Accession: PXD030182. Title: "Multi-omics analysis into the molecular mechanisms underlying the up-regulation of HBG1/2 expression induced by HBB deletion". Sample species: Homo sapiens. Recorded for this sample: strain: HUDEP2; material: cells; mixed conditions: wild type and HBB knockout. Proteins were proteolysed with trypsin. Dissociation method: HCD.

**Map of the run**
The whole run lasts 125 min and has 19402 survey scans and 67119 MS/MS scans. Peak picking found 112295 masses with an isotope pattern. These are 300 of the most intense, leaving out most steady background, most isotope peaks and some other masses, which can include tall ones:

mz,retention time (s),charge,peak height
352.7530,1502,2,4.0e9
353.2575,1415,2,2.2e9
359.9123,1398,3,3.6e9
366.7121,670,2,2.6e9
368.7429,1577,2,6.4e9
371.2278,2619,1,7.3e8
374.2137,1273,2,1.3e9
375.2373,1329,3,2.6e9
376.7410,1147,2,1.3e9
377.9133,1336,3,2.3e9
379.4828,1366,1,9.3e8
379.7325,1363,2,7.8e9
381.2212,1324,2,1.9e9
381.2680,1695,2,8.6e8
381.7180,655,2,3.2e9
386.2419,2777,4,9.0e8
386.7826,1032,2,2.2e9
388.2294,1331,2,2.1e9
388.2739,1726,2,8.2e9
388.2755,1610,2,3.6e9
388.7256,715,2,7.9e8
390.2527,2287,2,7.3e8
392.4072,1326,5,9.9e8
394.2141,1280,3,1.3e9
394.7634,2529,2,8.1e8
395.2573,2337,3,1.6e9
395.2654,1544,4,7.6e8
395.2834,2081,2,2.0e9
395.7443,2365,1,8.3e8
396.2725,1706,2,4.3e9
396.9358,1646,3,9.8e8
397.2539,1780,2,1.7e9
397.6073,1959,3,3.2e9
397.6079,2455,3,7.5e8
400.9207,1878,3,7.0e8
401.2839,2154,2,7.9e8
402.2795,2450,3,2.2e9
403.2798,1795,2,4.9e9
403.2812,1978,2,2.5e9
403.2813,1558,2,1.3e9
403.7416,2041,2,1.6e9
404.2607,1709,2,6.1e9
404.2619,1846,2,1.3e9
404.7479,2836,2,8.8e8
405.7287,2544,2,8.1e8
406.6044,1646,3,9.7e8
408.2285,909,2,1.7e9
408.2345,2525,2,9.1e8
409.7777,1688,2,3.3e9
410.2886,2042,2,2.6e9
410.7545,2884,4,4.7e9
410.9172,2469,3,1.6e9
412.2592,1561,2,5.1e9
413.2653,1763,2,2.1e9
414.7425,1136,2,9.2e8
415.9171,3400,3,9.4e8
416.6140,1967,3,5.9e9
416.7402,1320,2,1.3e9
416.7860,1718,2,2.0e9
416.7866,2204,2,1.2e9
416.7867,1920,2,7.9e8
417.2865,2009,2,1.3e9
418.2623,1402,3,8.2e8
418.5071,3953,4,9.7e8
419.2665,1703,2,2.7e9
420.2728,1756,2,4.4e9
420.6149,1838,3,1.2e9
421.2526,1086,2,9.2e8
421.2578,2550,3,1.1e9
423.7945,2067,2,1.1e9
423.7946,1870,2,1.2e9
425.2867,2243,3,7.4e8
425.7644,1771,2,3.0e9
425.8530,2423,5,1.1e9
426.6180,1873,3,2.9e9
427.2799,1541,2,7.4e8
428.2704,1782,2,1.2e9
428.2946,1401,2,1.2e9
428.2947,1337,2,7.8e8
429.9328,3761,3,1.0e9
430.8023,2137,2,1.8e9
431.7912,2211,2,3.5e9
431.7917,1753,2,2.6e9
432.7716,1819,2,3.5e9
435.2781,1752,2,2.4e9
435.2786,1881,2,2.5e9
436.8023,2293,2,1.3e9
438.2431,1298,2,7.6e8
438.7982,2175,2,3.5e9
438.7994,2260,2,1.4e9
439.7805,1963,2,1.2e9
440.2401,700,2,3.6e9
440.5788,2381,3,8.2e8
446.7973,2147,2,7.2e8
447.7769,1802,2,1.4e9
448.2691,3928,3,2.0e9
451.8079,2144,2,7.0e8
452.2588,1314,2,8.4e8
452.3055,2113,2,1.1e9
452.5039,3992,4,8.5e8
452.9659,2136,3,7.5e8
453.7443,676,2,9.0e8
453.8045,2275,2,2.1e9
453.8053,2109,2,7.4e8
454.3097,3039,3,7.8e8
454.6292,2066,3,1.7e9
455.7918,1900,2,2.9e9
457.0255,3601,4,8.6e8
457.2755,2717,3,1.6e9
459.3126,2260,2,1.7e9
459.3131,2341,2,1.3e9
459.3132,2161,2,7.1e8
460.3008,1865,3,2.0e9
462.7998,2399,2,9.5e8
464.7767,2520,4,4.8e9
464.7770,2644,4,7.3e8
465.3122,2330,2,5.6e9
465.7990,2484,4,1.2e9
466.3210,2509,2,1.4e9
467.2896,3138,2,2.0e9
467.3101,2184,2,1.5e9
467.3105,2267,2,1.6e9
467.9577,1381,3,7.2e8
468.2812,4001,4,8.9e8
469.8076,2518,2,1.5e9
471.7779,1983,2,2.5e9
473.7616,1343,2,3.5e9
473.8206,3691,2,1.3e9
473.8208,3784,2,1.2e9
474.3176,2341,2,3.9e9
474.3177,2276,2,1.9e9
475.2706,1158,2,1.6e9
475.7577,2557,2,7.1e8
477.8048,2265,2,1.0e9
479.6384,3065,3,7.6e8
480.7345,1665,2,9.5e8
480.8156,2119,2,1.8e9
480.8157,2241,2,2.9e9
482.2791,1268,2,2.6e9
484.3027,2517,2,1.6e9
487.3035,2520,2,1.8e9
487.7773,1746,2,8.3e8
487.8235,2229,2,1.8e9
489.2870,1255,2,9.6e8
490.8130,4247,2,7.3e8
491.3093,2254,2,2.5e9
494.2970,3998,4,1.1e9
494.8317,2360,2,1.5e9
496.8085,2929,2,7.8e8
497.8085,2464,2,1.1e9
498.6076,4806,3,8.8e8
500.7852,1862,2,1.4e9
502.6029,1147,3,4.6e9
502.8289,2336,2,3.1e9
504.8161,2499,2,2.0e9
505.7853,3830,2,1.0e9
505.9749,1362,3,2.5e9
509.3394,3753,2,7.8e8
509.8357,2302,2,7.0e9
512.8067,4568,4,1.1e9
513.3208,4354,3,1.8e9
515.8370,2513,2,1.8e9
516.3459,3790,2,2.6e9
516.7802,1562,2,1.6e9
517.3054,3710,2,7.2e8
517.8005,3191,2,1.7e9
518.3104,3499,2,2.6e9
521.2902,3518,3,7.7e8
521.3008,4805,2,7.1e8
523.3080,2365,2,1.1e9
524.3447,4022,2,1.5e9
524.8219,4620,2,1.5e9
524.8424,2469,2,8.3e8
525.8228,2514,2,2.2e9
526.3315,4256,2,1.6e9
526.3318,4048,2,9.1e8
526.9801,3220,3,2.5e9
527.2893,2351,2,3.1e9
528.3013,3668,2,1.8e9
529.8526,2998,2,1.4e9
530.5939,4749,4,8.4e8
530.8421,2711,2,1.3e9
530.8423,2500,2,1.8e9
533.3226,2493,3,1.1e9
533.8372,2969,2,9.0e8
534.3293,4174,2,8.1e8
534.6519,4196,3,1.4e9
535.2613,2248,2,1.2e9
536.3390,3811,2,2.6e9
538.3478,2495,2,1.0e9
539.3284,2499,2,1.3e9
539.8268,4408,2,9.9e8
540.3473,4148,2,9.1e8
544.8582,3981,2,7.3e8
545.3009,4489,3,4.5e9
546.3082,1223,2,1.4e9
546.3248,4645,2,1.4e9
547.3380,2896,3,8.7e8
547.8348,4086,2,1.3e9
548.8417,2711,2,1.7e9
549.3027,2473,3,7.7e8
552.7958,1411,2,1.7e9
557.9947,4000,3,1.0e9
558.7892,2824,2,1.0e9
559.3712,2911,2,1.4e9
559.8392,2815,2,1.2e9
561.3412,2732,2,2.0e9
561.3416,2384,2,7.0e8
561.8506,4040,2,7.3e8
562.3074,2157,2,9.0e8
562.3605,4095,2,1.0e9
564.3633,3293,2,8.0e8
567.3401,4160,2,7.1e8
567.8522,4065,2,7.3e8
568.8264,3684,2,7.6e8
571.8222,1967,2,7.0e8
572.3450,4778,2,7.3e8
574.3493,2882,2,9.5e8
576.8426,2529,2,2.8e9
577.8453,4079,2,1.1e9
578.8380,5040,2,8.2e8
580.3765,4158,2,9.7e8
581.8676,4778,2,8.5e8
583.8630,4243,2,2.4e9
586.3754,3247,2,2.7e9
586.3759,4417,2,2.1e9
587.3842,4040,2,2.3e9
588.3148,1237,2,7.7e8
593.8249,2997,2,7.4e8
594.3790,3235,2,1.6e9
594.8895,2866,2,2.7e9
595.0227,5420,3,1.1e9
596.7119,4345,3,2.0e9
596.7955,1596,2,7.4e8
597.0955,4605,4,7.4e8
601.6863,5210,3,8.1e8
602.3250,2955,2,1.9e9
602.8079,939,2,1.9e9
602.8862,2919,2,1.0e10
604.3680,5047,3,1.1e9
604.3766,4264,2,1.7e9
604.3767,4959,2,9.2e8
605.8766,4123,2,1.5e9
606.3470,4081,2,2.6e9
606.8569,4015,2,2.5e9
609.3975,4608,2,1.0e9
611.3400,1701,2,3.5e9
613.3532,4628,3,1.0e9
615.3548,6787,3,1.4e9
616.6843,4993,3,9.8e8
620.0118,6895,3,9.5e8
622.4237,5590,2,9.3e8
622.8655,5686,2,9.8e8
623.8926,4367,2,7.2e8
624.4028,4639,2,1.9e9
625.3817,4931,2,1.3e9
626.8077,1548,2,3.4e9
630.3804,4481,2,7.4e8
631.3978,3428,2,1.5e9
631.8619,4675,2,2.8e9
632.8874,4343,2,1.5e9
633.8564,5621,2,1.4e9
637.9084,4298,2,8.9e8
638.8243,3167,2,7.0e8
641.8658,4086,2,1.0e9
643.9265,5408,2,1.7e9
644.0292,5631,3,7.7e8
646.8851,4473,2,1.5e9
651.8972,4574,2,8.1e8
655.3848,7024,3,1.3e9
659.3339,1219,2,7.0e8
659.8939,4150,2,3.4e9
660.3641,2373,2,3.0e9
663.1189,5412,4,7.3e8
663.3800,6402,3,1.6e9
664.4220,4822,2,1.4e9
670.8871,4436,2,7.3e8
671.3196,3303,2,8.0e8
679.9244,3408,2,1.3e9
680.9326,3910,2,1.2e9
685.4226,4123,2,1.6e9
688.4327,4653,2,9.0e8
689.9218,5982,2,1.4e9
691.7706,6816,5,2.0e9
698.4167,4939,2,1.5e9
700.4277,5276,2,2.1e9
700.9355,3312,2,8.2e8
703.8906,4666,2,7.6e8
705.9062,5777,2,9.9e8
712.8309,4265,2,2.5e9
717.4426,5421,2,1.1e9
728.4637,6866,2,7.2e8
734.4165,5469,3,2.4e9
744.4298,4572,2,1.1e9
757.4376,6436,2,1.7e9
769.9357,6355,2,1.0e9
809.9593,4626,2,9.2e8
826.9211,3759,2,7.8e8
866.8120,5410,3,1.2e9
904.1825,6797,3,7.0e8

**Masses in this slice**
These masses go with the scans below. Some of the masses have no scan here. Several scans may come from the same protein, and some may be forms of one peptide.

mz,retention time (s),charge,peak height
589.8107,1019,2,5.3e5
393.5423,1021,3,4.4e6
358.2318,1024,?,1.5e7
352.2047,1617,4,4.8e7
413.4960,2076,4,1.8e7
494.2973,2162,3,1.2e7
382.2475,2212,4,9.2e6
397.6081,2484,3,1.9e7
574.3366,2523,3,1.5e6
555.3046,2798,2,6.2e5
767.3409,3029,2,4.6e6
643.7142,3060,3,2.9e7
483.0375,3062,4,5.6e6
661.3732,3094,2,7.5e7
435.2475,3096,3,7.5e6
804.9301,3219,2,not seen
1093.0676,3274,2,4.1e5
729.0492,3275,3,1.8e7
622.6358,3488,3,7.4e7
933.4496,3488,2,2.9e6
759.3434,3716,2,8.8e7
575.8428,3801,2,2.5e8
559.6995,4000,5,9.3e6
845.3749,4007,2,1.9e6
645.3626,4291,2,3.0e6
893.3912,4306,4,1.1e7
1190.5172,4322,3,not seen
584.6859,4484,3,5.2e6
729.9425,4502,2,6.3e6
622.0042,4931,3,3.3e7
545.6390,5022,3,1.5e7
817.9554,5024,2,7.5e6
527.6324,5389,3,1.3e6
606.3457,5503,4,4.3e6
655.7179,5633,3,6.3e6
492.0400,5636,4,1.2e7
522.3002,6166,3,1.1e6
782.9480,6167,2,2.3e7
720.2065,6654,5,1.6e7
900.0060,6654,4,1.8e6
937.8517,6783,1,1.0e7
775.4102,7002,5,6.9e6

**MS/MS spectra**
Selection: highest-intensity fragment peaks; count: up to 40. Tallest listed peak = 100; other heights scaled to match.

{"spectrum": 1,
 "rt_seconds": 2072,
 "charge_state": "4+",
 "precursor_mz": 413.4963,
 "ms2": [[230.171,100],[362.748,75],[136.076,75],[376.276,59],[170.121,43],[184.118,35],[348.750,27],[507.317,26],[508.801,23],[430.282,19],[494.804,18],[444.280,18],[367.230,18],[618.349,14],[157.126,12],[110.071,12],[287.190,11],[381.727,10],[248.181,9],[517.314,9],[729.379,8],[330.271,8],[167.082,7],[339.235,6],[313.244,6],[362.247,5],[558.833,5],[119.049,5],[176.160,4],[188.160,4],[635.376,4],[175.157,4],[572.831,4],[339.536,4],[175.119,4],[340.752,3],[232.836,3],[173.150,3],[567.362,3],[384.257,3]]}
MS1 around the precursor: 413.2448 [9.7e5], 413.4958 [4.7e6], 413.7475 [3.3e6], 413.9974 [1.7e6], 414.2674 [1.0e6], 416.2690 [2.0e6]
Suggested sequence: [+229.1629]-HK[+229.1629]YEQMK[+229.1629]
Match probability: 99%
Peak identities: immonium H at 110.071, immonium Y at 136.076, b1^2 at 184.118, whole tag at 230.171, a1 at 339.235, b4^3 at 339.536, b2^2 at 362.748, b1 at 367.230, y1 at 376.276, b3^2 at 444.280, y2 at 507.317, b4^2 at 508.801, b5^2 at 572.831, y3-17 at 618.349, y3 at 635.376

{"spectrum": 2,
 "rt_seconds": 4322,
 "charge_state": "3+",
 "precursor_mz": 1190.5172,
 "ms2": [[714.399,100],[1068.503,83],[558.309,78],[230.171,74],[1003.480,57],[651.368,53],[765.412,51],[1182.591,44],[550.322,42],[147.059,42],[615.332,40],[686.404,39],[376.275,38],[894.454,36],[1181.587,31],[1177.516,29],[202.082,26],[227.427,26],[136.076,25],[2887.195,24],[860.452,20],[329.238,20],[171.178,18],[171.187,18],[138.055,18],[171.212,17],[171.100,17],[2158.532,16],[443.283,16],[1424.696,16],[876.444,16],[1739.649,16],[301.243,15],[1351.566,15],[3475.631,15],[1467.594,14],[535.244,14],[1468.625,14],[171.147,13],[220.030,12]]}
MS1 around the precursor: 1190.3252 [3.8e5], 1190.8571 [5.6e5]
Suggested sequence: [+229.1629]-VNDGVC[+71.0371]DC[+71.0371]C[+71.0371]DGTDEYNSGVIC[+71.0371]ENTC[+71.0371]K[+229.1629]
Match probability: 90%
Peak identities: immonium Y at 136.076, NS internal at 202.082, whole tag at 230.171, a1 at 301.243, b1 at 329.238, y1 at 376.275, b2 at 443.283, y2 at 550.322, b3 at 558.309, b4 at 615.332, y3 at 651.368, a5 at 686.404, b5 at 714.399, y4 at 765.412, y5-18 at 876.444, y5 at 894.454, b7 at 1003.480, y6 at 1068.503, b8 at 1177.516, y7 at 1181.587, y7+i at 1182.591, b9 at 1351.566, y10 at 1424.696

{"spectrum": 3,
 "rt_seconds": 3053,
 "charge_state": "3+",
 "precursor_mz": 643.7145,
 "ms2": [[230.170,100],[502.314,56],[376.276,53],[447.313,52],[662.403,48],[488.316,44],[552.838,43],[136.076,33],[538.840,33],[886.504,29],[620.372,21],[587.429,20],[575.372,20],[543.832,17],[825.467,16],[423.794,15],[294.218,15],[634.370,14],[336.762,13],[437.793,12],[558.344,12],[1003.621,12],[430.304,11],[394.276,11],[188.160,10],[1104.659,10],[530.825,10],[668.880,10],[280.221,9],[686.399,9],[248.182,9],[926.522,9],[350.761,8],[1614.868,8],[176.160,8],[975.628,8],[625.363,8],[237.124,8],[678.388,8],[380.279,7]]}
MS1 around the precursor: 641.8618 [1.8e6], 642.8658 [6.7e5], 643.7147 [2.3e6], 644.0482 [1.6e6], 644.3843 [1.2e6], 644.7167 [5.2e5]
Suggested sequence: [+229.1629]-K[+229.1629]LSSETYSQAK[+229.1629]
Match probability: 99%
Peak identities: immonium Y at 136.076, whole tag at 230.170, b1^2 at 294.218, b2^2 at 350.761, y1 at 376.276, b3^2 at 394.276, b4^2 at 437.793, y2 at 447.313, b5^2 at 502.314, b6-18^2 at 543.832, b6^2 at 552.838, y3-17 at 558.344, y3 at 575.372, b1 at 587.429, b7-18^2 at 625.363, b7^2 at 634.370, y4 at 662.403, b8-18^2 at 668.880, y5 at 825.467, y6 at 926.522, a5 at 975.628, b5 at 1003.621, b6 at 1104.659

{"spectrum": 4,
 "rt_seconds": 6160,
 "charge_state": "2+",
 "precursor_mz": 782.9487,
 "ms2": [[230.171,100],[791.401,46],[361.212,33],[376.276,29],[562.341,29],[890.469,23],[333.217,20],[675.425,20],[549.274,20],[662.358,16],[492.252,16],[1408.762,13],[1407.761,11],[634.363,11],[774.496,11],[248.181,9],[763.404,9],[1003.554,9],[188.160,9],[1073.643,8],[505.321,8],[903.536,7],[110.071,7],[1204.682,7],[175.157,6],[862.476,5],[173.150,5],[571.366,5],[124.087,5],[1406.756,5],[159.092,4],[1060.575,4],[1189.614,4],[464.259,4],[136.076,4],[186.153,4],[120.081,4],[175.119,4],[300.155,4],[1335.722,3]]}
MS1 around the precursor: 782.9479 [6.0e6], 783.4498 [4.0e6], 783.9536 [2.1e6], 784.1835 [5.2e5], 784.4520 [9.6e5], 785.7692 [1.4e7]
Suggested sequence: [+229.1629]-MMGLEVLGEK[+229.1629]
Match probability: 99%
Peak identities: whole tag at 230.171, GLE internal at 300.155, a1 at 333.217, b1 at 361.212, y1 at 376.276, a2 at 464.259, b2 at 492.252, y2 at 505.321, b3 at 549.274, y3 at 562.341, a4 at 634.363, b4 at 662.358, y4 at 675.425, a5 at 763.404, y5 at 774.496, b5 at 791.401, a6 at 862.476, b6 at 890.469, y6 at 903.536, b7 at 1003.554, b8 at 1060.575, y8 at 1073.643, b9 at 1189.614, y9 at 1204.682

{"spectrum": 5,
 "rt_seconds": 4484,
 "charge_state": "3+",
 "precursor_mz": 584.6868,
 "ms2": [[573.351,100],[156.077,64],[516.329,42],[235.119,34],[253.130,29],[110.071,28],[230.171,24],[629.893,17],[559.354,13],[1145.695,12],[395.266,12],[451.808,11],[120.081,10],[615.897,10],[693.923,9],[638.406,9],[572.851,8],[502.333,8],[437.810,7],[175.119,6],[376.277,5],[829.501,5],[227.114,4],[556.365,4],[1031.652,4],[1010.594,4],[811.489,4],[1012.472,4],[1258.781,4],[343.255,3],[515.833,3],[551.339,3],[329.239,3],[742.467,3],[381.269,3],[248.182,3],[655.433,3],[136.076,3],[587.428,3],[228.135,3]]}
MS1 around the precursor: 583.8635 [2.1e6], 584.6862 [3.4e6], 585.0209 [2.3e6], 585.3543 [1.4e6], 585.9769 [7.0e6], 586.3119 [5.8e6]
Suggested sequence: [+229.1629]-K[+229.1629]TTIENIQLPH
Match probability: 99%
Peak identities: immonium H at 110.071, y1 at 156.077, NI internal at 228.135, whole tag at 230.171, y2-18 at 235.119, y2 at 253.130, b3^2 at 395.266, b4^2 at 451.808, b5^2 at 516.329, b6^2 at 573.351, b1 at 587.428, b7^2 at 629.893, b8^2 at 693.923, b5 at 1031.652, b6 at 1145.695, b7 at 1258.781

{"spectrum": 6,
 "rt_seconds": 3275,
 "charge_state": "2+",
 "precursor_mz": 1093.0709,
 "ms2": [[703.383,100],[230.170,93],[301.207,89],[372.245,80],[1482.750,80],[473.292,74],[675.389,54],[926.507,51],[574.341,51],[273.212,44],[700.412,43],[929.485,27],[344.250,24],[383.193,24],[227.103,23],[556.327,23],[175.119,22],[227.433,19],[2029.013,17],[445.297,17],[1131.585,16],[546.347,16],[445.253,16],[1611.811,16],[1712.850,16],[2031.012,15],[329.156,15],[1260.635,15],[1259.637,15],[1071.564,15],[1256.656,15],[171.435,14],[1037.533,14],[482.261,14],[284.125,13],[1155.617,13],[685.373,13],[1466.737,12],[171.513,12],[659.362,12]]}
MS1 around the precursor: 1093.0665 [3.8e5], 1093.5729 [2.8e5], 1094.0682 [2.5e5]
Suggested sequence: [+229.1629]-AATTEPETTQPEGVVVNGR
Match probability: 99%
Peak identities: y1 at 175.119, EP internal at 227.103, whole tag at 230.170, a1 at 273.212, PEG internal at 284.125, b1 at 301.207, y3-17 at 329.156, a2 at 344.250, b2 at 372.245, PEGV internal at 383.193, y4 at 445.253, a3 at 445.297, b3 at 473.292, PEGVV internal at 482.261, a4 at 546.347, b4-18 at 556.327, b4 at 574.341, a5 at 675.389, b5-18 at 685.373, y7 at 700.412, b5 at 703.383, y9 at 926.507, b7 at 929.485, y10-17 at 1037.533, b9 at 1131.585, y11 at 1155.617, y12 at 1256.656, b10 at 1259.637, b10+i at 1260.635, y14 at 1482.750, y15 at 1611.811, y16 at 1712.850

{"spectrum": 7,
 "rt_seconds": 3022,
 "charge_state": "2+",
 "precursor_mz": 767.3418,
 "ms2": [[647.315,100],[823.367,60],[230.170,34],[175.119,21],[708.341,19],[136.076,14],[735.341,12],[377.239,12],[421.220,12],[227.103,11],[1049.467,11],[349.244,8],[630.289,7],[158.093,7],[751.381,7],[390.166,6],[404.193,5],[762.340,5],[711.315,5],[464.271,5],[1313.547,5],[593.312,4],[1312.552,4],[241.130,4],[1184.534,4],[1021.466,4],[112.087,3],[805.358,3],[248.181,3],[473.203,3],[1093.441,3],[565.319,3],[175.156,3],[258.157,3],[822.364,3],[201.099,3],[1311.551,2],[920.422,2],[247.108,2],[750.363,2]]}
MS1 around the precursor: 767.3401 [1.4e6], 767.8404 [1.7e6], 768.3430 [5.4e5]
Suggested sequence: [+229.1629]-FSEDDPEYM[+15.9949]R
Match probability: 99%
Peak identities: immonium R-17 at 112.087, immonium Y at 136.076, y1-17 at 158.093, y1 at 175.119, PE internal at 227.103, whole tag at 230.170, y2-64 at 258.157, a1 at 349.244, b1 at 377.239, PEY internal at 390.166, y3-64 at 421.220, b2 at 464.271, a3 at 565.319, b3 at 593.312, y5-64 at 647.315, b4 at 708.341, y5 at 711.315, precursor-64^2 at 735.341, y6-64 at 762.340, b5-18 at 805.358, b5 at 823.367, b6 at 920.422, a7 at 1021.466, b7 at 1049.467, y9-64 at 1093.441

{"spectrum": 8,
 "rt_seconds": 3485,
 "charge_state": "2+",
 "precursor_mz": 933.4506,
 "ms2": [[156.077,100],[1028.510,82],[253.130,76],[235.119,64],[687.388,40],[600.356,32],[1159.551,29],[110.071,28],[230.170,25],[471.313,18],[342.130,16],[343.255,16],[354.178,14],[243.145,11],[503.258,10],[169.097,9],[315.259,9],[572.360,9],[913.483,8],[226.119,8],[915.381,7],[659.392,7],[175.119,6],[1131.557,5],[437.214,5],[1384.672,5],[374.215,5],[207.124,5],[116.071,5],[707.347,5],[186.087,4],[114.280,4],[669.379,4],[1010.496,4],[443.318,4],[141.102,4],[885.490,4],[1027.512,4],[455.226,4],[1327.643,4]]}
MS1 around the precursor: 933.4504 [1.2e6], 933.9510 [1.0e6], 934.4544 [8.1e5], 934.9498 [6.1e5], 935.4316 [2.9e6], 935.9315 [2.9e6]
Suggested sequence: [+229.1629]-LQESPEDMPAGQTPH
Match probability: 99%
Peak identities: immonium H at 110.071, PA-28 internal at 141.102, y1 at 156.077, PA internal at 169.097, GQ internal at 186.087, PAG internal at 226.119, whole tag at 230.170, y2-18 at 235.119, y2 at 253.130, a1 at 315.259, PED internal at 342.130, b1 at 343.255, y3 at 354.178, a2 at 443.318, PAGQT internal at 455.226, b2 at 471.313, a3 at 572.360, b3 at 600.356, a4 at 659.392, b4-18 at 669.379, b4 at 687.388, y7 at 707.347, a6 at 885.490, b6 at 913.483, b7-18 at 1010.496, b7 at 1028.510, a8 at 1131.557, b8 at 1159.551, b10 at 1327.643, b11 at 1384.672

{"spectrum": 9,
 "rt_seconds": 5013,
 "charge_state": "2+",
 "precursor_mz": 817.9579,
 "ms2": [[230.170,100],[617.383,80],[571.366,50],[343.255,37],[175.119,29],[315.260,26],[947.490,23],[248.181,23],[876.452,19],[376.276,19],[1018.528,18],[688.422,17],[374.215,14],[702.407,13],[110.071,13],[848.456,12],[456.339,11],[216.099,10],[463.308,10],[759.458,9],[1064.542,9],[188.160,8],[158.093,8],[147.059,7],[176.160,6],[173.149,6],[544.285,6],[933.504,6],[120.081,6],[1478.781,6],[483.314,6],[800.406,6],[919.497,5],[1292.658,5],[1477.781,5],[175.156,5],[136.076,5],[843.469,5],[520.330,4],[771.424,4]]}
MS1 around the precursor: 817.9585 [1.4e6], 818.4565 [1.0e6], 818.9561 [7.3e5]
Suggested sequence: [+229.1629]-ILDMC[+71.0371]AAPGSK[+229.1629]
Match probability: 90%
Peak identities: whole tag at 230.170, a1 at 315.260, b1 at 343.255, y1 at 376.276, b2 at 456.339, y2 at 463.308, y3 at 520.330, b3 at 571.366, y4 at 617.383, y5 at 688.422, b4 at 702.407, y6 at 759.458, a5 at 848.456, b5 at 876.452, a6 at 919.497, y7 at 933.504, b6 at 947.490, b7 at 1018.528, y8 at 1064.542, y10 at 1292.658

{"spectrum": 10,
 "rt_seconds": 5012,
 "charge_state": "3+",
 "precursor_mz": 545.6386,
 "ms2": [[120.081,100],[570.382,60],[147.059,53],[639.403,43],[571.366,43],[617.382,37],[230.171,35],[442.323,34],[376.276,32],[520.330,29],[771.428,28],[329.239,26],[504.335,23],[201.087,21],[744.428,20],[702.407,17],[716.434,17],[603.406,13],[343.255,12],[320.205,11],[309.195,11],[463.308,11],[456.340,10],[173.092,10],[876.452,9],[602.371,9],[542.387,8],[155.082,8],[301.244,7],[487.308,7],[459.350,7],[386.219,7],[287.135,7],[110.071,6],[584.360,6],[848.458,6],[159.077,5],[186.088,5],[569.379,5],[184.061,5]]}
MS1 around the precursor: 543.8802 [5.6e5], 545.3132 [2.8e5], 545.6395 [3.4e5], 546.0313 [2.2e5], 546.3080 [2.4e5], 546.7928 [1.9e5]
Same neutral mass as scan 9, in a different charge state and at about the same time. The peaks in common include scan 9's b2, b3, b4, b5, y1, y2, y3 and y4.
Suggested sequence: [+229.1629]-ILDMC[+71.0371]AAPGSK[+229.1629]
Match probability: 90%
Peak identities: whole tag at 230.171, y4^2 at 309.195, b1 at 343.255, y1 at 376.276, b2 at 456.340, y2 at 463.308, y3 at 520.330, b3 at 571.366, y4 at 617.382, b4 at 702.407, a5 at 848.458, b5 at 876.452

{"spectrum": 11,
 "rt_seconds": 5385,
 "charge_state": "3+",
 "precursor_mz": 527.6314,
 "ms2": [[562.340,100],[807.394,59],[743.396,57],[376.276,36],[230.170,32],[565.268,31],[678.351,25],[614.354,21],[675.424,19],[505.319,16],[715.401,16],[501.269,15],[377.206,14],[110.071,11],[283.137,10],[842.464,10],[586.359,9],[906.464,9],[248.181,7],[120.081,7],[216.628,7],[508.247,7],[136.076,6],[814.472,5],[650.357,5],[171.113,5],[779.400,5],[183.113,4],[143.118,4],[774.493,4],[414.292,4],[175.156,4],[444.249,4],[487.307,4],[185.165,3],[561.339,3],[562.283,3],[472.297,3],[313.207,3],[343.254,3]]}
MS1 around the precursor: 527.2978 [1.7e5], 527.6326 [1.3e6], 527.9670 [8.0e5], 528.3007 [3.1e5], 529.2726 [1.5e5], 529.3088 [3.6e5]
Relative to scan 4, the neutral mass is about 15.99 Da heavier. The peaks in common include that scan's y1, y2, y3, y4 and y5. Shifted by that mass: that scan's b1 to 377.206, b2 to 508.247, b3 to 565.268, b4 to 678.351, b5 to 807.394.
Suggested sequence: [+229.1629]-M[+15.9949]MGLEVLGEK[+229.1629]
Match probability: 98%
Peak identities: GL-28 internal at 143.118, GL internal at 171.113, whole tag at 230.170, y1 at 376.276, b1 at 377.206, b2-64 at 444.249, y2-18 at 487.307, b3-64 at 501.269, y2 at 505.319, b2 at 508.247, y3 at 562.340, b3 at 565.268, b4-64 at 614.354, a4 at 650.357, y4 at 675.424, b4 at 678.351, b5-64 at 743.396, y5 at 774.493, a5 at 779.400, b5 at 807.394, b6-64 at 842.464, b6 at 906.464

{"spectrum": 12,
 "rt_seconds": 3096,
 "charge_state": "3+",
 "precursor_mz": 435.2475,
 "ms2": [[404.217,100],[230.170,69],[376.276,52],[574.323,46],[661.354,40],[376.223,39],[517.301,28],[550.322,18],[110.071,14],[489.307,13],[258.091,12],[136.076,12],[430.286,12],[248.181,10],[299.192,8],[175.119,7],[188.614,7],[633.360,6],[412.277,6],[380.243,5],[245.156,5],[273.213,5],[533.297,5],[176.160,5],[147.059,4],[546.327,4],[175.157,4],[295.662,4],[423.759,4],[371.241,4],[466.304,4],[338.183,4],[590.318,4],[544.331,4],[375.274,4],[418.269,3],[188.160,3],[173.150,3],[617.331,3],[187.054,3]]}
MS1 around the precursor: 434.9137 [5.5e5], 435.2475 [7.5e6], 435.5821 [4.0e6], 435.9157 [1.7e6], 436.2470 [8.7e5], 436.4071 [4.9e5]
Suggested sequence: [+229.1629]-C[+71.0371]LGPT[-18.0106]C[+71.0371]K[+229.1629]
Match probability: 40%
Peak identities: whole tag at 230.170, T[-18.0106]C[+71.0371] internal at 258.091, a1 at 376.223, y1 at 376.276, b1 at 404.217, a2 at 489.307, b2 at 517.301, y2-17 at 533.297, a3 at 546.327, y2 at 550.322, b3 at 574.323, y3 at 633.360

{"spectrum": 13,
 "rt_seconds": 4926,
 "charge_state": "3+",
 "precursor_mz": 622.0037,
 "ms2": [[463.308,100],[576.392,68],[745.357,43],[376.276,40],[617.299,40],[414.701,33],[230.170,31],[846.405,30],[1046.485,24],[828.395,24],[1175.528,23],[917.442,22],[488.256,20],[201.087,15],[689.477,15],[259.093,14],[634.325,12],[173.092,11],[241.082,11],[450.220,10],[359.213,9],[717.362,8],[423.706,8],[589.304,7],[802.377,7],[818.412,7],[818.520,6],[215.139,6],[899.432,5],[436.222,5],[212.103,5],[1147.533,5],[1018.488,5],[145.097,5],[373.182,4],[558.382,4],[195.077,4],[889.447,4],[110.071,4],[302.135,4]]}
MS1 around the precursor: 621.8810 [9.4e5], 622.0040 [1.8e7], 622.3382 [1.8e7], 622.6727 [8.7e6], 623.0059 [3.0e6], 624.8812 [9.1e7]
Suggested sequence: [+229.1629]-EEEQTAEEILSK[+229.1629]
Match probability: 99%
Peak identities: TA-28 internal at 145.097, TA internal at 173.092, AE internal at 201.087, whole tag at 230.170, EE-18 internal at 241.082, EE internal at 259.093, TAE internal at 302.135, b1 at 359.213, y1 at 376.276, y2 at 463.308, b2 at 488.256, y3-18 at 558.382, y3 at 576.392, a3 at 589.304, b3 at 617.299, y4 at 689.477, a4 at 717.362, b4 at 745.357, a5 at 818.412, y5 at 818.520, b5-18 at 828.395, b5 at 846.405, a6 at 889.447, b6-18 at 899.432, b6 at 917.442, a7 at 1018.488, b7 at 1046.485, a8 at 1147.533, b8 at 1175.528

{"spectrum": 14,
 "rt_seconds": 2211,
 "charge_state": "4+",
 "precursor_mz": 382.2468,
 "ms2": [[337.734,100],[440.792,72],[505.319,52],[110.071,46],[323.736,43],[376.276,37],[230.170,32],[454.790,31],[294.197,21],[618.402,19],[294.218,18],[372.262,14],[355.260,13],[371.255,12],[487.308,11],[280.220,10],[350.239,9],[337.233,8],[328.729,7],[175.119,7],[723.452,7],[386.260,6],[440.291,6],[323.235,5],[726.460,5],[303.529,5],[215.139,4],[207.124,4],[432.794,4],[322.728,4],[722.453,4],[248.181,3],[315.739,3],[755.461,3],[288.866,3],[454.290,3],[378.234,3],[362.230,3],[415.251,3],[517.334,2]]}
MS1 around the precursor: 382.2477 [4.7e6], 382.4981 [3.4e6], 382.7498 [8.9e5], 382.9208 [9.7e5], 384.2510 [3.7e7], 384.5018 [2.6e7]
Suggested sequence: [+229.1629]-K[+229.1629]SPHLEK[+229.1629]
Match probability: 99%
Peak identities: immonium H at 110.071, whole tag at 230.170, b1^2 at 294.218, b4^3 at 303.529, b2-18^2 at 328.729, b2^2 at 337.734, y1 at 376.276, y4^2 at 378.234, b3^2 at 386.260, b4^2 at 454.790, y2-18 at 487.308, y2 at 505.319, y3 at 618.402, y4 at 755.461

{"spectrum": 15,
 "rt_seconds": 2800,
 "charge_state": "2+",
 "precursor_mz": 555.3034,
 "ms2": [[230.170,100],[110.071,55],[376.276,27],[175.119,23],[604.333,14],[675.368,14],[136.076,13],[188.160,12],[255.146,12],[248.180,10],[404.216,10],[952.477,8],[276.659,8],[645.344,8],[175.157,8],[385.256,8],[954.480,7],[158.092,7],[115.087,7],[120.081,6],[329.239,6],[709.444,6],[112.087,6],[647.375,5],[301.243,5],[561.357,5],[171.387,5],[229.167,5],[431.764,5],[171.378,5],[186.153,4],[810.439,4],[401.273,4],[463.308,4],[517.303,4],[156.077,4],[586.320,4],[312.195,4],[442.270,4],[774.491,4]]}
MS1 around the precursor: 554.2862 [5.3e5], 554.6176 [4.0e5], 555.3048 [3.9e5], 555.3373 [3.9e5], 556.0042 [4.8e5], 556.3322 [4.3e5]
Suggested sequence: [+229.1629]-GMVSAYPR
Match probability: 95%
Peak identities: immonium R-17 at 112.087, immonium Y at 136.076, y1-17 at 158.092, y1 at 175.119, whole tag at 230.170, y2-17 at 255.146, b3 at 517.303, b4-18 at 586.320, b4 at 604.333, a5 at 647.375, b5 at 675.368

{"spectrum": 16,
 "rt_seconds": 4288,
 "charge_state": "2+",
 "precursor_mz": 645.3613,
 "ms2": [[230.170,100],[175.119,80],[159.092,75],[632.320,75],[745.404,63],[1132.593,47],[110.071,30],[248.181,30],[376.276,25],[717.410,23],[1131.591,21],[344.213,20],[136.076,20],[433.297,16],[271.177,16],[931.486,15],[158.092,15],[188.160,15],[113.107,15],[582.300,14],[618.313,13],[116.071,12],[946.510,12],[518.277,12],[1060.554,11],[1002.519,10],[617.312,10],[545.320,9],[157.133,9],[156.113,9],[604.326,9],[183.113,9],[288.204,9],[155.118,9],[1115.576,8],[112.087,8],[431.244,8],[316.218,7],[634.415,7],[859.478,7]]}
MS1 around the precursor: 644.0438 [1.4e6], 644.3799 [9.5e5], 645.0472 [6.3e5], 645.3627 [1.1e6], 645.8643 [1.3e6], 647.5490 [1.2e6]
Suggested sequence: [+229.1629]-NSSNIWALR
Match probability: 99%
Peak identities: immonium R-17 at 112.087, y1-17 at 158.092, immonium W at 159.092, y1 at 175.119, whole tag at 230.170, y2-17 at 271.177, y2 at 288.204, a1 at 316.218, b1 at 344.213, b2 at 431.244, b3 at 518.277, y4 at 545.320, a4 at 604.326, b4 at 632.320, a5 at 717.410, b5 at 745.404, y7 at 859.478, b6 at 931.486, y8 at 946.510, b7 at 1002.519

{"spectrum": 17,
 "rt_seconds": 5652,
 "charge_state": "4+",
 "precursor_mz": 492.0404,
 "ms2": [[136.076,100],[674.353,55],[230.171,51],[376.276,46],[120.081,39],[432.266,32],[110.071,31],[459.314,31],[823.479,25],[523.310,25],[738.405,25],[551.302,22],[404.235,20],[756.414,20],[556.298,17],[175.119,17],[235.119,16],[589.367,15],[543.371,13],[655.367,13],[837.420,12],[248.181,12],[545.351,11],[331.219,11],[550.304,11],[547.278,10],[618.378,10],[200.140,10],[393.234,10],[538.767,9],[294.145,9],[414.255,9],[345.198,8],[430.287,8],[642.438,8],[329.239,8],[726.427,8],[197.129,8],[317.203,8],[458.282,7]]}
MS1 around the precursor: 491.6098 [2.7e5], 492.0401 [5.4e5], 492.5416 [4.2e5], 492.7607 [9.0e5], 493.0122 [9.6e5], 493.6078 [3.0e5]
Suggested sequence: [+229.1629]-TTIENIQLPHTLLSR
Match probability: 99%
Peak identities: immonium H at 110.071, y1 at 175.119, whole tag at 230.171, b1 at 331.219, b2-18 at 414.255, b2 at 432.266, b3 at 545.351, y5 at 589.367, y6 at 726.427, y7 at 823.479

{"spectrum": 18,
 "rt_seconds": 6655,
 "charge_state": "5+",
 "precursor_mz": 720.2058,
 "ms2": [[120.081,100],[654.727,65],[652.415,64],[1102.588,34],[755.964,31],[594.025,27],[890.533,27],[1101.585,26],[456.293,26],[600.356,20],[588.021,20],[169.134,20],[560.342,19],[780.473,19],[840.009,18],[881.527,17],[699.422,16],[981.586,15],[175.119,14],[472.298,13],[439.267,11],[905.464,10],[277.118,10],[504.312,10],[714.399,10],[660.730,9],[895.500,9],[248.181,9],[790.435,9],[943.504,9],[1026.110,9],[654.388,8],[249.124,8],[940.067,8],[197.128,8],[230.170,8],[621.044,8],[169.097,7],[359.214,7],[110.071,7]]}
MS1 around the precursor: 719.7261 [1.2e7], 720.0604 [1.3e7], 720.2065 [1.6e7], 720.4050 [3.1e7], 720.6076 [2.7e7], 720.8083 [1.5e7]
Suggested sequence: TK[+229.1629]HK[+229.1629]SEVEIPATVTAFVFEEDGAPVPALR
Match probability: 90%
Peak identities: immonium H at 110.071, immonium F at 120.081, PA internal at 169.097, y1 at 175.119, y4-17 at 439.267, y4 at 456.293, b9^3 at 504.312, b11^3 at 560.342, b12^3 at 594.025, y6 at 652.415, b14^3 at 660.730, b8^2 at 699.422, b9^2 at 755.964, y8 at 780.473, b11^2 at 840.009, b12-18^2 at 881.527, b12^2 at 890.533, y9 at 895.500, b13^2 at 940.067, b14-18^2 at 981.586, b15^2 at 1026.110

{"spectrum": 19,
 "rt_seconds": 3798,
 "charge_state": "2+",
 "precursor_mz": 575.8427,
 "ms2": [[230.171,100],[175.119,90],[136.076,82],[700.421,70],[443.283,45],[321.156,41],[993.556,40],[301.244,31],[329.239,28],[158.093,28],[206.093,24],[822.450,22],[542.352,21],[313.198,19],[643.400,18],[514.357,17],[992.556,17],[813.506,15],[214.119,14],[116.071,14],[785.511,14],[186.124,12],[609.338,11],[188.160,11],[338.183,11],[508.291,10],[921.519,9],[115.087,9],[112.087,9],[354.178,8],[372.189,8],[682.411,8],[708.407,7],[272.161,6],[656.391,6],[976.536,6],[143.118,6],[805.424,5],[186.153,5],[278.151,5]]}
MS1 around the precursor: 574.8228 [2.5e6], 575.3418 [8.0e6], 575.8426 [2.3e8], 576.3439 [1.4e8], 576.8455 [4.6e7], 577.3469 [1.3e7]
Suggested sequence: [+229.1629]-VNVTGIYR
Match probability: 99%
Peak identities: immonium R-17 at 112.087, immonium Y at 136.076, y1-17 at 158.093, y1 at 175.119, NV-28 internal at 186.124, NV internal at 214.119, whole tag at 230.171, TGI internal at 272.161, a1 at 301.244, y2-17 at 321.156, b1 at 329.239, y2 at 338.183, NVTG internal at 372.189, b2 at 443.283, y4 at 508.291, a3 at 514.357, b3 at 542.352, y5 at 609.338, b4 at 643.400, b5-18 at 682.411, b5 at 700.421, y6 at 708.407, a6 at 785.511, y7-17 at 805.424, b6 at 813.506, y7 at 822.450

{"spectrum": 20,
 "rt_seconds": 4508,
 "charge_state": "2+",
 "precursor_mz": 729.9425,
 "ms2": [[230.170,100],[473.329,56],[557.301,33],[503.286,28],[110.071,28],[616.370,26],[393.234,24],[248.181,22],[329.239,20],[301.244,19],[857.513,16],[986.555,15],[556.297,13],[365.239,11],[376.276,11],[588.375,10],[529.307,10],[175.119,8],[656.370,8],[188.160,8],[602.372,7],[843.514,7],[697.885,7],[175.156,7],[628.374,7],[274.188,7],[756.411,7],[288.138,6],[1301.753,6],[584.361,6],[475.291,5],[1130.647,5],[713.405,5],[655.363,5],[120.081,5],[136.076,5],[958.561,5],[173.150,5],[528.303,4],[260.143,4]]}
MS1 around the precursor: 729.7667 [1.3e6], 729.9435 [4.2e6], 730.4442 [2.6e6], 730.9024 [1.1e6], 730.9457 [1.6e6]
Suggested sequence: [+229.1629]-VC[+71.0371]LIQEPK[+229.1629]
Match probability: 90%
Peak identities: whole tag at 230.170, C[+71.0371]L-28 internal at 260.143, C[+71.0371]L internal at 288.138, a1 at 301.244, b1 at 329.239, y1 at 376.276, y2 at 473.329, a2 at 475.291, b2 at 503.286, y3-18 at 584.361, a3 at 588.375, y3 at 602.372, b3 at 616.370, y4-17 at 713.405, y5 at 843.514, b5 at 857.513, a6 at 958.561, b6 at 986.555, y7 at 1130.647

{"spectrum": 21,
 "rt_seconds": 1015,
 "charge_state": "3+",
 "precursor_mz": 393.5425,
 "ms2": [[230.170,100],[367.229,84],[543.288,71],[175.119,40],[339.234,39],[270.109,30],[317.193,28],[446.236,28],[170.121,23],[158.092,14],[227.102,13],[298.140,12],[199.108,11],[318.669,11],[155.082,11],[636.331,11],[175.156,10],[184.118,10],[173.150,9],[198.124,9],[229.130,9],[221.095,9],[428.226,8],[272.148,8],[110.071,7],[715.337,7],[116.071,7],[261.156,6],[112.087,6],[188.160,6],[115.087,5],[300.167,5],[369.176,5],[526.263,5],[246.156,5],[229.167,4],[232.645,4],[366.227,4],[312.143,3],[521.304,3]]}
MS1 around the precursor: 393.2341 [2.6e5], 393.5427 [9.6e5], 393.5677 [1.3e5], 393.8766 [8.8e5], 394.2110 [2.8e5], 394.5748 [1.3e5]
Suggested sequence: [+229.1629]-HPGDPEAAR
Match probability: 99%
Peak identities: immonium H at 110.071, immonium R-17 at 112.087, PG internal at 155.082, y1-17 at 158.092, y1 at 175.119, b1^2 at 184.118, PE-28 internal at 199.108, PE internal at 227.102, y2-17 at 229.130, whole tag at 230.170, b2^2 at 232.645, y2 at 246.156, b3^2 at 261.156, PGD internal at 270.109, y5^2 at 272.148, PEA internal at 298.140, y3-17 at 300.167, y3 at 317.193, b4^2 at 318.669, a1 at 339.234, b1 at 367.229, PEAA internal at 369.176, y4-18 at 428.226, y4 at 446.236, b3 at 521.304, y5-17 at 526.263, y5 at 543.288, b4 at 636.331, y7 at 715.337

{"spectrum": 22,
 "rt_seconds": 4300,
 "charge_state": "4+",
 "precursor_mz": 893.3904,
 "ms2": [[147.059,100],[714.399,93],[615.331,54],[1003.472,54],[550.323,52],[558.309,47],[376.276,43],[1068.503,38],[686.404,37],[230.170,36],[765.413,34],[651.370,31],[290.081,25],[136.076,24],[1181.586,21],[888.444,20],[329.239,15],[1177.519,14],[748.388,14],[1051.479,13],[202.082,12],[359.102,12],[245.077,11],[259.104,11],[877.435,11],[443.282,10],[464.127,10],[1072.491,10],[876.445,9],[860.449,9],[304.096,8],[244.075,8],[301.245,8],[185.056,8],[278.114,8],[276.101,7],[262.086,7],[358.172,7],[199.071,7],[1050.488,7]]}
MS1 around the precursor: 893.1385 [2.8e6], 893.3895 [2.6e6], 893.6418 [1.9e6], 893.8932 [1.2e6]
Suggested sequence: [+229.1629]-VNDGVC[+71.0371]DC[+71.0371]C[+71.0371]DGTDEYNSGVIC[+71.0371]ENTC[+71.0371]K[+229.1629] selected as M+1
Match probability: 85%
Also possible: [+229.1629]-VNDGVC[+71.0371]DC[+71.0371]C[+71.0371]DGTDEYN[+0.9840]SGVIC[+71.0371]ENTC[+71.0371]K[+229.1629] [5%]
Peak identities for the leading candidate: immonium Y at 136.076, NS internal at 202.082, whole tag at 230.170, DE internal at 245.077, NSG internal at 259.104, C[+71.0371]D-28 internal at 262.086, TC[+71.0371] internal at 276.101, YN internal at 278.114, C[+71.0371]D internal at 290.081, a1 at 301.245, C[+71.0371]E internal at 304.096, b1 at 329.239, NSGV internal at 358.172, y1 at 376.276, b2 at 443.282, C[+71.0371]DC[+71.0371] internal at 464.127, y2 at 550.323, b3 at 558.309, b4 at 615.331, y3 at 651.370, a5 at 686.404, b5 at 714.399, y4-17 at 748.388, y4 at 765.413, a6 at 860.449, y5-18 at 876.445, y5-17 at 877.435, b6 at 888.444, b7 at 1003.472, y6-18 at 1050.488, y6-17 at 1051.479, y6 at 1068.503, b8 at 1177.519, y7 at 1181.586

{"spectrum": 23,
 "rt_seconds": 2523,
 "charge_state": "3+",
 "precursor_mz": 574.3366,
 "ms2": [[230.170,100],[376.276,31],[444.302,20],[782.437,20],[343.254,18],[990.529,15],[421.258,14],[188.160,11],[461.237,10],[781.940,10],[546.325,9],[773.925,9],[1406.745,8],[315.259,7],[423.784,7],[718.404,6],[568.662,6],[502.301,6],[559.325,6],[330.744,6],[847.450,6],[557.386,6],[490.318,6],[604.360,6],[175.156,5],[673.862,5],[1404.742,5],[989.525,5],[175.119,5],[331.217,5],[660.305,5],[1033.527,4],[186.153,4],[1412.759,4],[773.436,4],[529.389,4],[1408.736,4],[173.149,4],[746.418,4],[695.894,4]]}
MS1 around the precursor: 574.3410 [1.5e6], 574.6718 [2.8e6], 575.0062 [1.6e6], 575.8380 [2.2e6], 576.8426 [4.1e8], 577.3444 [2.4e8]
Suggested sequence: [+229.1629]-TK[+229.1629]WENNNK[+229.1629]
Match probability: 99%
Peak identities: whole tag at 230.170, b1 at 331.217, y1 at 376.276, y2 at 490.318, b4^2 at 502.301, b5^2 at 559.325, precursor-17^3 at 568.662, y3 at 604.360, y7^2 at 695.894, y4 at 718.404, y5 at 847.450, y6 at 1033.527

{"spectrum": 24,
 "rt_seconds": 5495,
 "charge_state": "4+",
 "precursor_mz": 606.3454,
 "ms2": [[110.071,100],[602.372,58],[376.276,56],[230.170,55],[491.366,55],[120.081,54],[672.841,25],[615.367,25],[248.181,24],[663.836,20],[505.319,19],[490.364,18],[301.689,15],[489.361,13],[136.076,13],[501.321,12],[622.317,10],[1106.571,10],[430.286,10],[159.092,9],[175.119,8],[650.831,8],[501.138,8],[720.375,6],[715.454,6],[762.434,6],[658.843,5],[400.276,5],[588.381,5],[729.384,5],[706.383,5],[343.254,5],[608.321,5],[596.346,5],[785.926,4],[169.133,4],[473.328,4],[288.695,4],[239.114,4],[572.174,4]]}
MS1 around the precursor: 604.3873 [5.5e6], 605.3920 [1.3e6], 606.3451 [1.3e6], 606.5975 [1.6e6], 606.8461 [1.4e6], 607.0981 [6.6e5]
Suggested sequence: [+229.1629]-SLANFSAGEHTILHLPEK[+229.1629]
Match probability: 99%
Peak identities: immonium H at 110.071, immonium F at 120.081, whole tag at 230.170, HT internal at 239.114, y3^2 at 301.689, y1 at 376.276, b2 at 430.286, a3 at 473.328, b3 at 501.321, y2 at 505.319, y3 at 602.372, b4 at 615.367, b10^2 at 622.317, b11-18^2 at 663.836, b11^2 at 672.841, y4 at 715.454, b12-18^2 at 720.375, b12^2 at 729.384, b5 at 762.434, b13^2 at 785.926, b9 at 1106.571

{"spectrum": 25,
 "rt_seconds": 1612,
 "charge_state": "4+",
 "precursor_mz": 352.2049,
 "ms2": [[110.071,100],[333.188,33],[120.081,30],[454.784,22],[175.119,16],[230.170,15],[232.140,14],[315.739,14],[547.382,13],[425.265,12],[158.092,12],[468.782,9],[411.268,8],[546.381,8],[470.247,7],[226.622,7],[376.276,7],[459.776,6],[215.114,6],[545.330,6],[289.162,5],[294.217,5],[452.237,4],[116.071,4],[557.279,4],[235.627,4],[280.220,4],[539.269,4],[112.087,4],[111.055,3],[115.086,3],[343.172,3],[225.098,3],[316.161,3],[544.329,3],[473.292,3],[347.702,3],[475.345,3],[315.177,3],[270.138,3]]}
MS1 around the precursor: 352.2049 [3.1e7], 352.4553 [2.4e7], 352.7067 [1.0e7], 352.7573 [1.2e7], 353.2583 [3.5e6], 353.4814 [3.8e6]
Suggested sequence: [+229.1629]-K[+229.1629]DFSHTGR
Match probability: 99%
Peak identities: immonium H at 110.071, immonium R-17 at 112.087, immonium F at 120.081, y1-17 at 158.092, y1 at 175.119, y2-17 at 215.114, SH internal at 225.098, y4-18^2 at 226.622, whole tag at 230.170, y2 at 232.140, y4^2 at 235.627, y5-18^2 at 270.138, b1^2 at 294.217, y3-18 at 315.177, y3-17 at 316.161, y3 at 333.188, precursor-18^4 at 347.702, b3^2 at 425.265, y4-18 at 452.237, b4-18^2 at 459.776, b4^2 at 468.782, y4 at 470.247, y5-18 at 539.269, y5 at 557.279

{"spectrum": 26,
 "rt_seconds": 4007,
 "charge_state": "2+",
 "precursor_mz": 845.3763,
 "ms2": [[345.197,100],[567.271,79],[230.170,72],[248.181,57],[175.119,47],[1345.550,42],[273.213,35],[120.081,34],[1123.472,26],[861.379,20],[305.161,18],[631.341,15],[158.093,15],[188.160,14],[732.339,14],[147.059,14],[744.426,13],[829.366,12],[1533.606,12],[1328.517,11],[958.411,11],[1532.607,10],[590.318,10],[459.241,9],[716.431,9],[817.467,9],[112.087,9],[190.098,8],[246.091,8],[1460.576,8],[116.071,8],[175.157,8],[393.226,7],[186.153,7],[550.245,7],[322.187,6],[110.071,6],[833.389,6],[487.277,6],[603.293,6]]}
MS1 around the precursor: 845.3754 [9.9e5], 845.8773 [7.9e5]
Suggested sequence: [+229.1629]-N[+0.9840]NSGEEFDC[+71.0371]AFR
Match probability: 90%
Peak identities: immonium R-17 at 112.087, immonium F at 120.081, y1-17 at 158.093, y1 at 175.119, whole tag at 230.170, C[+71.0371]A internal at 246.091, y2-17 at 305.161, y2 at 322.187, b1 at 345.197, y3 at 393.226, b2 at 459.241, y4-17 at 550.245, y4 at 567.271, b4 at 603.293, b5 at 732.339, y6 at 829.366, a6 at 833.389, b6 at 861.379, y7 at 958.411, b8 at 1123.472, y11-17 at 1328.517, y11 at 1345.550

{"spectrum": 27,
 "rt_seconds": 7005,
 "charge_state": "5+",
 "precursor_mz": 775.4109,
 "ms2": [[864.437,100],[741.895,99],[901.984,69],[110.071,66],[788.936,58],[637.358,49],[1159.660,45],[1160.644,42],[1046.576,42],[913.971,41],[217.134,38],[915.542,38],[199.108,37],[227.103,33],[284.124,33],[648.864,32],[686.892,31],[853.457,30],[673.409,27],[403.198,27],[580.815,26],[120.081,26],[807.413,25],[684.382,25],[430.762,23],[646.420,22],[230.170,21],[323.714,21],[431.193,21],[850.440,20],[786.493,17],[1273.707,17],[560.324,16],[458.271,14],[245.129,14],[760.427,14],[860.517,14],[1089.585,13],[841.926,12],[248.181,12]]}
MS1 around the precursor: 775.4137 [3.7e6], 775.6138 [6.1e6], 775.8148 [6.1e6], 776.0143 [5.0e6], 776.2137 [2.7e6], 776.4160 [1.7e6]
Suggested sequence: [+229.1629]-TTQLIEMLHADMNVPFPEGFVIANDVDNK[+229.1629]R
Match probability: 99%
Peak identities: immonium H at 110.071, immonium F at 120.081, PE-28 internal at 199.108, PF-28 internal at 217.134, PE internal at 227.103, whole tag at 230.170, PF internal at 245.129, PEG internal at 284.124, y3^2 at 323.714, y5^2 at 430.762, FPEG internal at 431.193, b3 at 560.324, y8^2 at 580.815, y9^2 at 637.358, y3 at 646.420, b9^2 at 648.864, b4 at 673.409, b10^2 at 684.382, y10^2 at 686.892, b11^2 at 741.895, y11^2 at 760.427, b5 at 786.493, y12^2 at 788.936, b12^2 at 807.413, y13^2 at 853.457, y5 at 860.517, b13^2 at 864.437, y14^2 at 901.984, b14^2 at 913.971, b6 at 915.542, b7 at 1046.576, y7 at 1089.585, b8 at 1159.660, y9 at 1273.707

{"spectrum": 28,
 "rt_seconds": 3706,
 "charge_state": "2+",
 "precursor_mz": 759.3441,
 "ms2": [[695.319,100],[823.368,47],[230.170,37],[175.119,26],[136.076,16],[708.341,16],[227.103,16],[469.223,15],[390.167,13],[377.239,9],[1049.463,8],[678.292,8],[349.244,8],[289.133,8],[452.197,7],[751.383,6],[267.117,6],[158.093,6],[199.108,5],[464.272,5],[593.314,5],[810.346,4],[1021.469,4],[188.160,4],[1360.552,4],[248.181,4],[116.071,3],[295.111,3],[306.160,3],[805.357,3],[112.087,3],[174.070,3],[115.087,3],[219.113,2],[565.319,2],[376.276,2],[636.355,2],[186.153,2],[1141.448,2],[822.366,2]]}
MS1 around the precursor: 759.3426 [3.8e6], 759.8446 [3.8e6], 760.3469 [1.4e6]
Compared with scan 7, the neutral mass is about 16.00 Da lighter. The peaks in common include scan 7's b1, b2, b3, b4, b5, b7 and y1. Shifted by that mass: that scan's y5 to 695.319.
Suggested sequence: [+229.1629]-FSEDDPEYMR
Match probability: 99%
Peak identities: immonium R-17 at 112.087, immonium Y at 136.076, y1-17 at 158.093, y1 at 175.119, PE-28 internal at 199.108, PE internal at 227.103, whole tag at 230.170, YM-28 internal at 267.117, y2-17 at 289.133, YM internal at 295.111, y2 at 306.160, a1 at 349.244, b1 at 377.239, PEY internal at 390.167, y3-17 at 452.197, b2 at 464.272, y3 at 469.223, a3 at 565.319, b3 at 593.314, y5-17 at 678.292, y5 at 695.319, b4 at 708.341, b5-18 at 805.357, y6 at 810.346, b5 at 823.368, a7 at 1021.469, b7 at 1049.463, y9 at 1141.448

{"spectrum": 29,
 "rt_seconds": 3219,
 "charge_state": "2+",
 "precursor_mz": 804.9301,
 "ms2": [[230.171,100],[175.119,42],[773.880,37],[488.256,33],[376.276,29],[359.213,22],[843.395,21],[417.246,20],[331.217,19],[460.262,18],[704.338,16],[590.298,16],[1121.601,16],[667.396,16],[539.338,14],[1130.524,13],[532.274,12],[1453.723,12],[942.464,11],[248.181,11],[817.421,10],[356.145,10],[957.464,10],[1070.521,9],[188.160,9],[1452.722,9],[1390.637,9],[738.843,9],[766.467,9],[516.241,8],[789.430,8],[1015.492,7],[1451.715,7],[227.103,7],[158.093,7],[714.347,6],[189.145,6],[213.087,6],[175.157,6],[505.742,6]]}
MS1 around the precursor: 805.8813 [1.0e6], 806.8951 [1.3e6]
Suggested sequence: [+229.1629]-EEPEEVQYK[+229.1629]
Match probability: 99%
Peak identities: whole tag at 230.171, a1 at 331.217, EPE internal at 356.145, b1 at 359.213, y1 at 376.276, a2 at 460.262, b2 at 488.256, y2 at 539.338, y3 at 667.396, b4 at 714.347, y4 at 766.467, b5 at 843.395, b6 at 942.464, b7 at 1070.521, y7 at 1121.601

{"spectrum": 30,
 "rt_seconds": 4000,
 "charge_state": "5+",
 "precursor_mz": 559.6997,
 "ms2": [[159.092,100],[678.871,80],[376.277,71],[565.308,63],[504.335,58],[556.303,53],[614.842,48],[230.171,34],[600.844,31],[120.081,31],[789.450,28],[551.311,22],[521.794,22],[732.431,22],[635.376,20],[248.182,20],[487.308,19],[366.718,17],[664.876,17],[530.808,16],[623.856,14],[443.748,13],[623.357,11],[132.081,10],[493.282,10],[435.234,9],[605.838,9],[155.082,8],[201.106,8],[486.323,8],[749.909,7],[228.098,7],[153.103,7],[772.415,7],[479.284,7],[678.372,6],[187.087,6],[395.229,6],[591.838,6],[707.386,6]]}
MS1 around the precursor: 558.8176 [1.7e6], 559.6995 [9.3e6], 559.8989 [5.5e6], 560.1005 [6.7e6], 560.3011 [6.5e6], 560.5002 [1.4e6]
Suggested sequence: [+229.1629]-HRPHEVGSVQWAGSTFGPMQK[+229.1629]
Match probability: 99%
Peak identities: immonium F at 120.081, GP internal at 155.082, immonium W at 159.092, whole tag at 230.171, y4^2 at 366.718, y1 at 376.277, y5^2 at 395.229, b5-17^2 at 435.234, b5^2 at 443.748, y2-18 at 486.323, y2-17 at 487.308, b6^2 at 493.282, y2 at 504.335, b7^2 at 521.794, b8^2 at 565.308, b9-18^2 at 605.838, b9^2 at 614.842, y3 at 635.376, b10^2 at 678.871, y4 at 732.431, y5 at 789.450

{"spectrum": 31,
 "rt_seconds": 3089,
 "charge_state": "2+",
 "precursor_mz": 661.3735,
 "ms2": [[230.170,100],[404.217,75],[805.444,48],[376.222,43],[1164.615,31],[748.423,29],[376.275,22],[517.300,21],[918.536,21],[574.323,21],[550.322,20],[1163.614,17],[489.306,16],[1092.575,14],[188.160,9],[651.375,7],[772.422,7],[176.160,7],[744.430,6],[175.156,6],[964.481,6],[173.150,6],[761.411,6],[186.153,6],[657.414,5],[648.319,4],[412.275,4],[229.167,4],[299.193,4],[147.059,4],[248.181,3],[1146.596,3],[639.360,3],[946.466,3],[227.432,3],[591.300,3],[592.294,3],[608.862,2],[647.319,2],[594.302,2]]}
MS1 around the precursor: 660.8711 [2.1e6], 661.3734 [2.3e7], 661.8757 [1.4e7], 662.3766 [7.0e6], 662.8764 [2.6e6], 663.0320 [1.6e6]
Suggested sequence: [+229.1629]-C[+71.0371]LGPTC[+71.0371]K[+229.1629]
Match probability: 90%
Peak identities: whole tag at 230.170, a1 at 376.222, y1 at 376.275, b1 at 404.217, a2 at 489.306, b2 at 517.300, y2 at 550.322, b3 at 574.323, y3 at 651.375, a5 at 744.430, y4 at 748.423, b5 at 772.422, y5 at 805.444, y6 at 918.536, b6 at 946.466

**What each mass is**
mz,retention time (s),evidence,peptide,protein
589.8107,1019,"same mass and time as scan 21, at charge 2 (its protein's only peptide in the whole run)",[+229.1629]-HPGDPEAAR,ZNF274 (rests on one peptide)
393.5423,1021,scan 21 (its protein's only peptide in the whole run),[+229.1629]-HPGDPEAAR,ZNF274 (rests on one peptide)
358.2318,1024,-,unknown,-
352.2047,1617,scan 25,[+229.1629]-K[+229.1629]DFSHTGR,MCM4
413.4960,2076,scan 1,[+229.1629]-HK[+229.1629]YEQMK[+229.1629],TXLNG
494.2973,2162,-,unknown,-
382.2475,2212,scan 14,[+229.1629]-K[+229.1629]SPHLEK[+229.1629],NSUN2
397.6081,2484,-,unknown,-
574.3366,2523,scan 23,[+229.1629]-TK[+229.1629]WENNNK[+229.1629],TXLNG
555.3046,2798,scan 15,[+229.1629]-GMVSAYPR,MCM4
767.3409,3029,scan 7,[+229.1629]-FSEDDPEYM[+15.9949]R,ADD2
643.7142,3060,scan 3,[+229.1629]-K[+229.1629]LSSETYSQAK[+229.1629],NSUN2
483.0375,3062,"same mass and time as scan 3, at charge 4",[+229.1629]-K[+229.1629]LSSETYSQAK[+229.1629],NSUN2
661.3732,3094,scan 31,[+229.1629]-C[+71.0371]LGPTC[+71.0371]K[+229.1629],ADD2
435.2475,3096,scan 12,[+229.1629]-C[+71.0371]LGPT[-18.0106]C[+71.0371]K[+229.1629] (only a guess),"ADD2, if the peptide is right"
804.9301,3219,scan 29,[+229.1629]-EEPEEVQYK[+229.1629],FOCAD
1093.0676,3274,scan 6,[+229.1629]-AATTEPETTQPEGVVVNGR,ADD2
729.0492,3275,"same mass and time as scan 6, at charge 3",[+229.1629]-AATTEPETTQPEGVVVNGR,ADD2
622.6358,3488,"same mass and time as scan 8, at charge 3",[+229.1629]-LQESPEDMPAGQTPH,MCM4
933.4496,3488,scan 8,[+229.1629]-LQESPEDMPAGQTPH,MCM4
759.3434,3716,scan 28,[+229.1629]-FSEDDPEYMR,ADD2
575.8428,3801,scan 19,[+229.1629]-VNVTGIYR,MCM4
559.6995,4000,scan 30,[+229.1629]-HRPHEVGSVQWAGSTFGPMQK[+229.1629],ADD2
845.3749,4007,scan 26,[+229.1629]-N[+0.9840]NSGEEFDC[+71.0371]AFR,NSUN2
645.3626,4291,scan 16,[+229.1629]-NSSNIWALR,ADD2
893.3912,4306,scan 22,[+229.1629]-VNDGVC[+71.0371]DC[+71.0371]C[+71.0371]DGTDEYNSGVIC[+71.0371]ENTC[+71.0371]K[+229.1629] selected as M+1,PRKCSH
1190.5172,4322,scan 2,[+229.1629]-VNDGVC[+71.0371]DC[+71.0371]C[+71.0371]DGTDEYNSGVIC[+71.0371]ENTC[+71.0371]K[+229.1629],PRKCSH
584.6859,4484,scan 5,[+229.1629]-K[+229.1629]TTIENIQLPH,MCM4
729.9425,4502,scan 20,[+229.1629]-VC[+71.0371]LIQEPK[+229.1629],SUGP2
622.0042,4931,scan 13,[+229.1629]-EEEQTAEEILSK[+229.1629],ADD2
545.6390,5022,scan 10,[+229.1629]-ILDMC[+71.0371]AAPGSK[+229.1629],NSUN2
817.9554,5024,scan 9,[+229.1629]-ILDMC[+71.0371]AAPGSK[+229.1629],NSUN2
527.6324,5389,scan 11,[+229.1629]-M[+15.9949]MGLEVLGEK[+229.1629],NSUN2
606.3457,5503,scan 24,[+229.1629]-SLANFSAGEHTILHLPEK[+229.1629],FOCAD
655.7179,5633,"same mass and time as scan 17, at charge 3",[+229.1629]-TTIENIQLPHTLLSR,MCM4
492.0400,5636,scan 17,[+229.1629]-TTIENIQLPHTLLSR,MCM4
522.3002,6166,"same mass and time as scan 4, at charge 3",[+229.1629]-MMGLEVLGEK[+229.1629],NSUN2
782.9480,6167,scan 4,[+229.1629]-MMGLEVLGEK[+229.1629],NSUN2
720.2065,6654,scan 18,TK[+229.1629]HK[+229.1629]SEVEIPATVTAFVFEEDGAPVPALR,ADD2
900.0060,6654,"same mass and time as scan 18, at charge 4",TK[+229.1629]HK[+229.1629]SEVEIPATVTAFVFEEDGAPVPALR,ADD2
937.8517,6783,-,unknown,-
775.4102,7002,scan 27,[+229.1629]-TTQLIEMLHADMNVPFPEGFVIANDVDNK[+229.1629]R,NSUN2

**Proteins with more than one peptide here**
- Scans 1 and 23: 2 peptides of Gamma-taxilin (TXLNG, Q9NUQ3). These scans cover residues 338-344 and 401-408 of its 528 residues.
- Scans 3, 4, 9, 10, 11, 14, 26 and 27: 6 peptides of RNA cytosine C(5)-methyltransferase NSUN2 (NSUN2, Q08J23). These scans cover residues 138-144, 180-220, 591-602, 640-650 and 701-710 of its 767 residues.
- Scans 5, 8, 15, 17, 19 and 25: 6 peptides of DNA replication licensing factor MCM4 (MCM4, P33991). These scans cover residues 354-368, 388-395, 490-497, 628-643 and 725-732 of its 863 residues.
- Scans 6, 7, 13, 16, 18, 28, 30 and 31: 7 peptides of Beta-adducin (ADD2, P35612). These scans cover residues 24-33, 80-88, 277-283, 337-357, 392-420 and 634-664 of its 726 residues. Scan 12 may belong here too.
- Scans 24 and 29: 2 peptides of Focadhesin (FOCAD, Q5VW36). These scans cover residues 713-730 and 921-929 of its 1801 residues.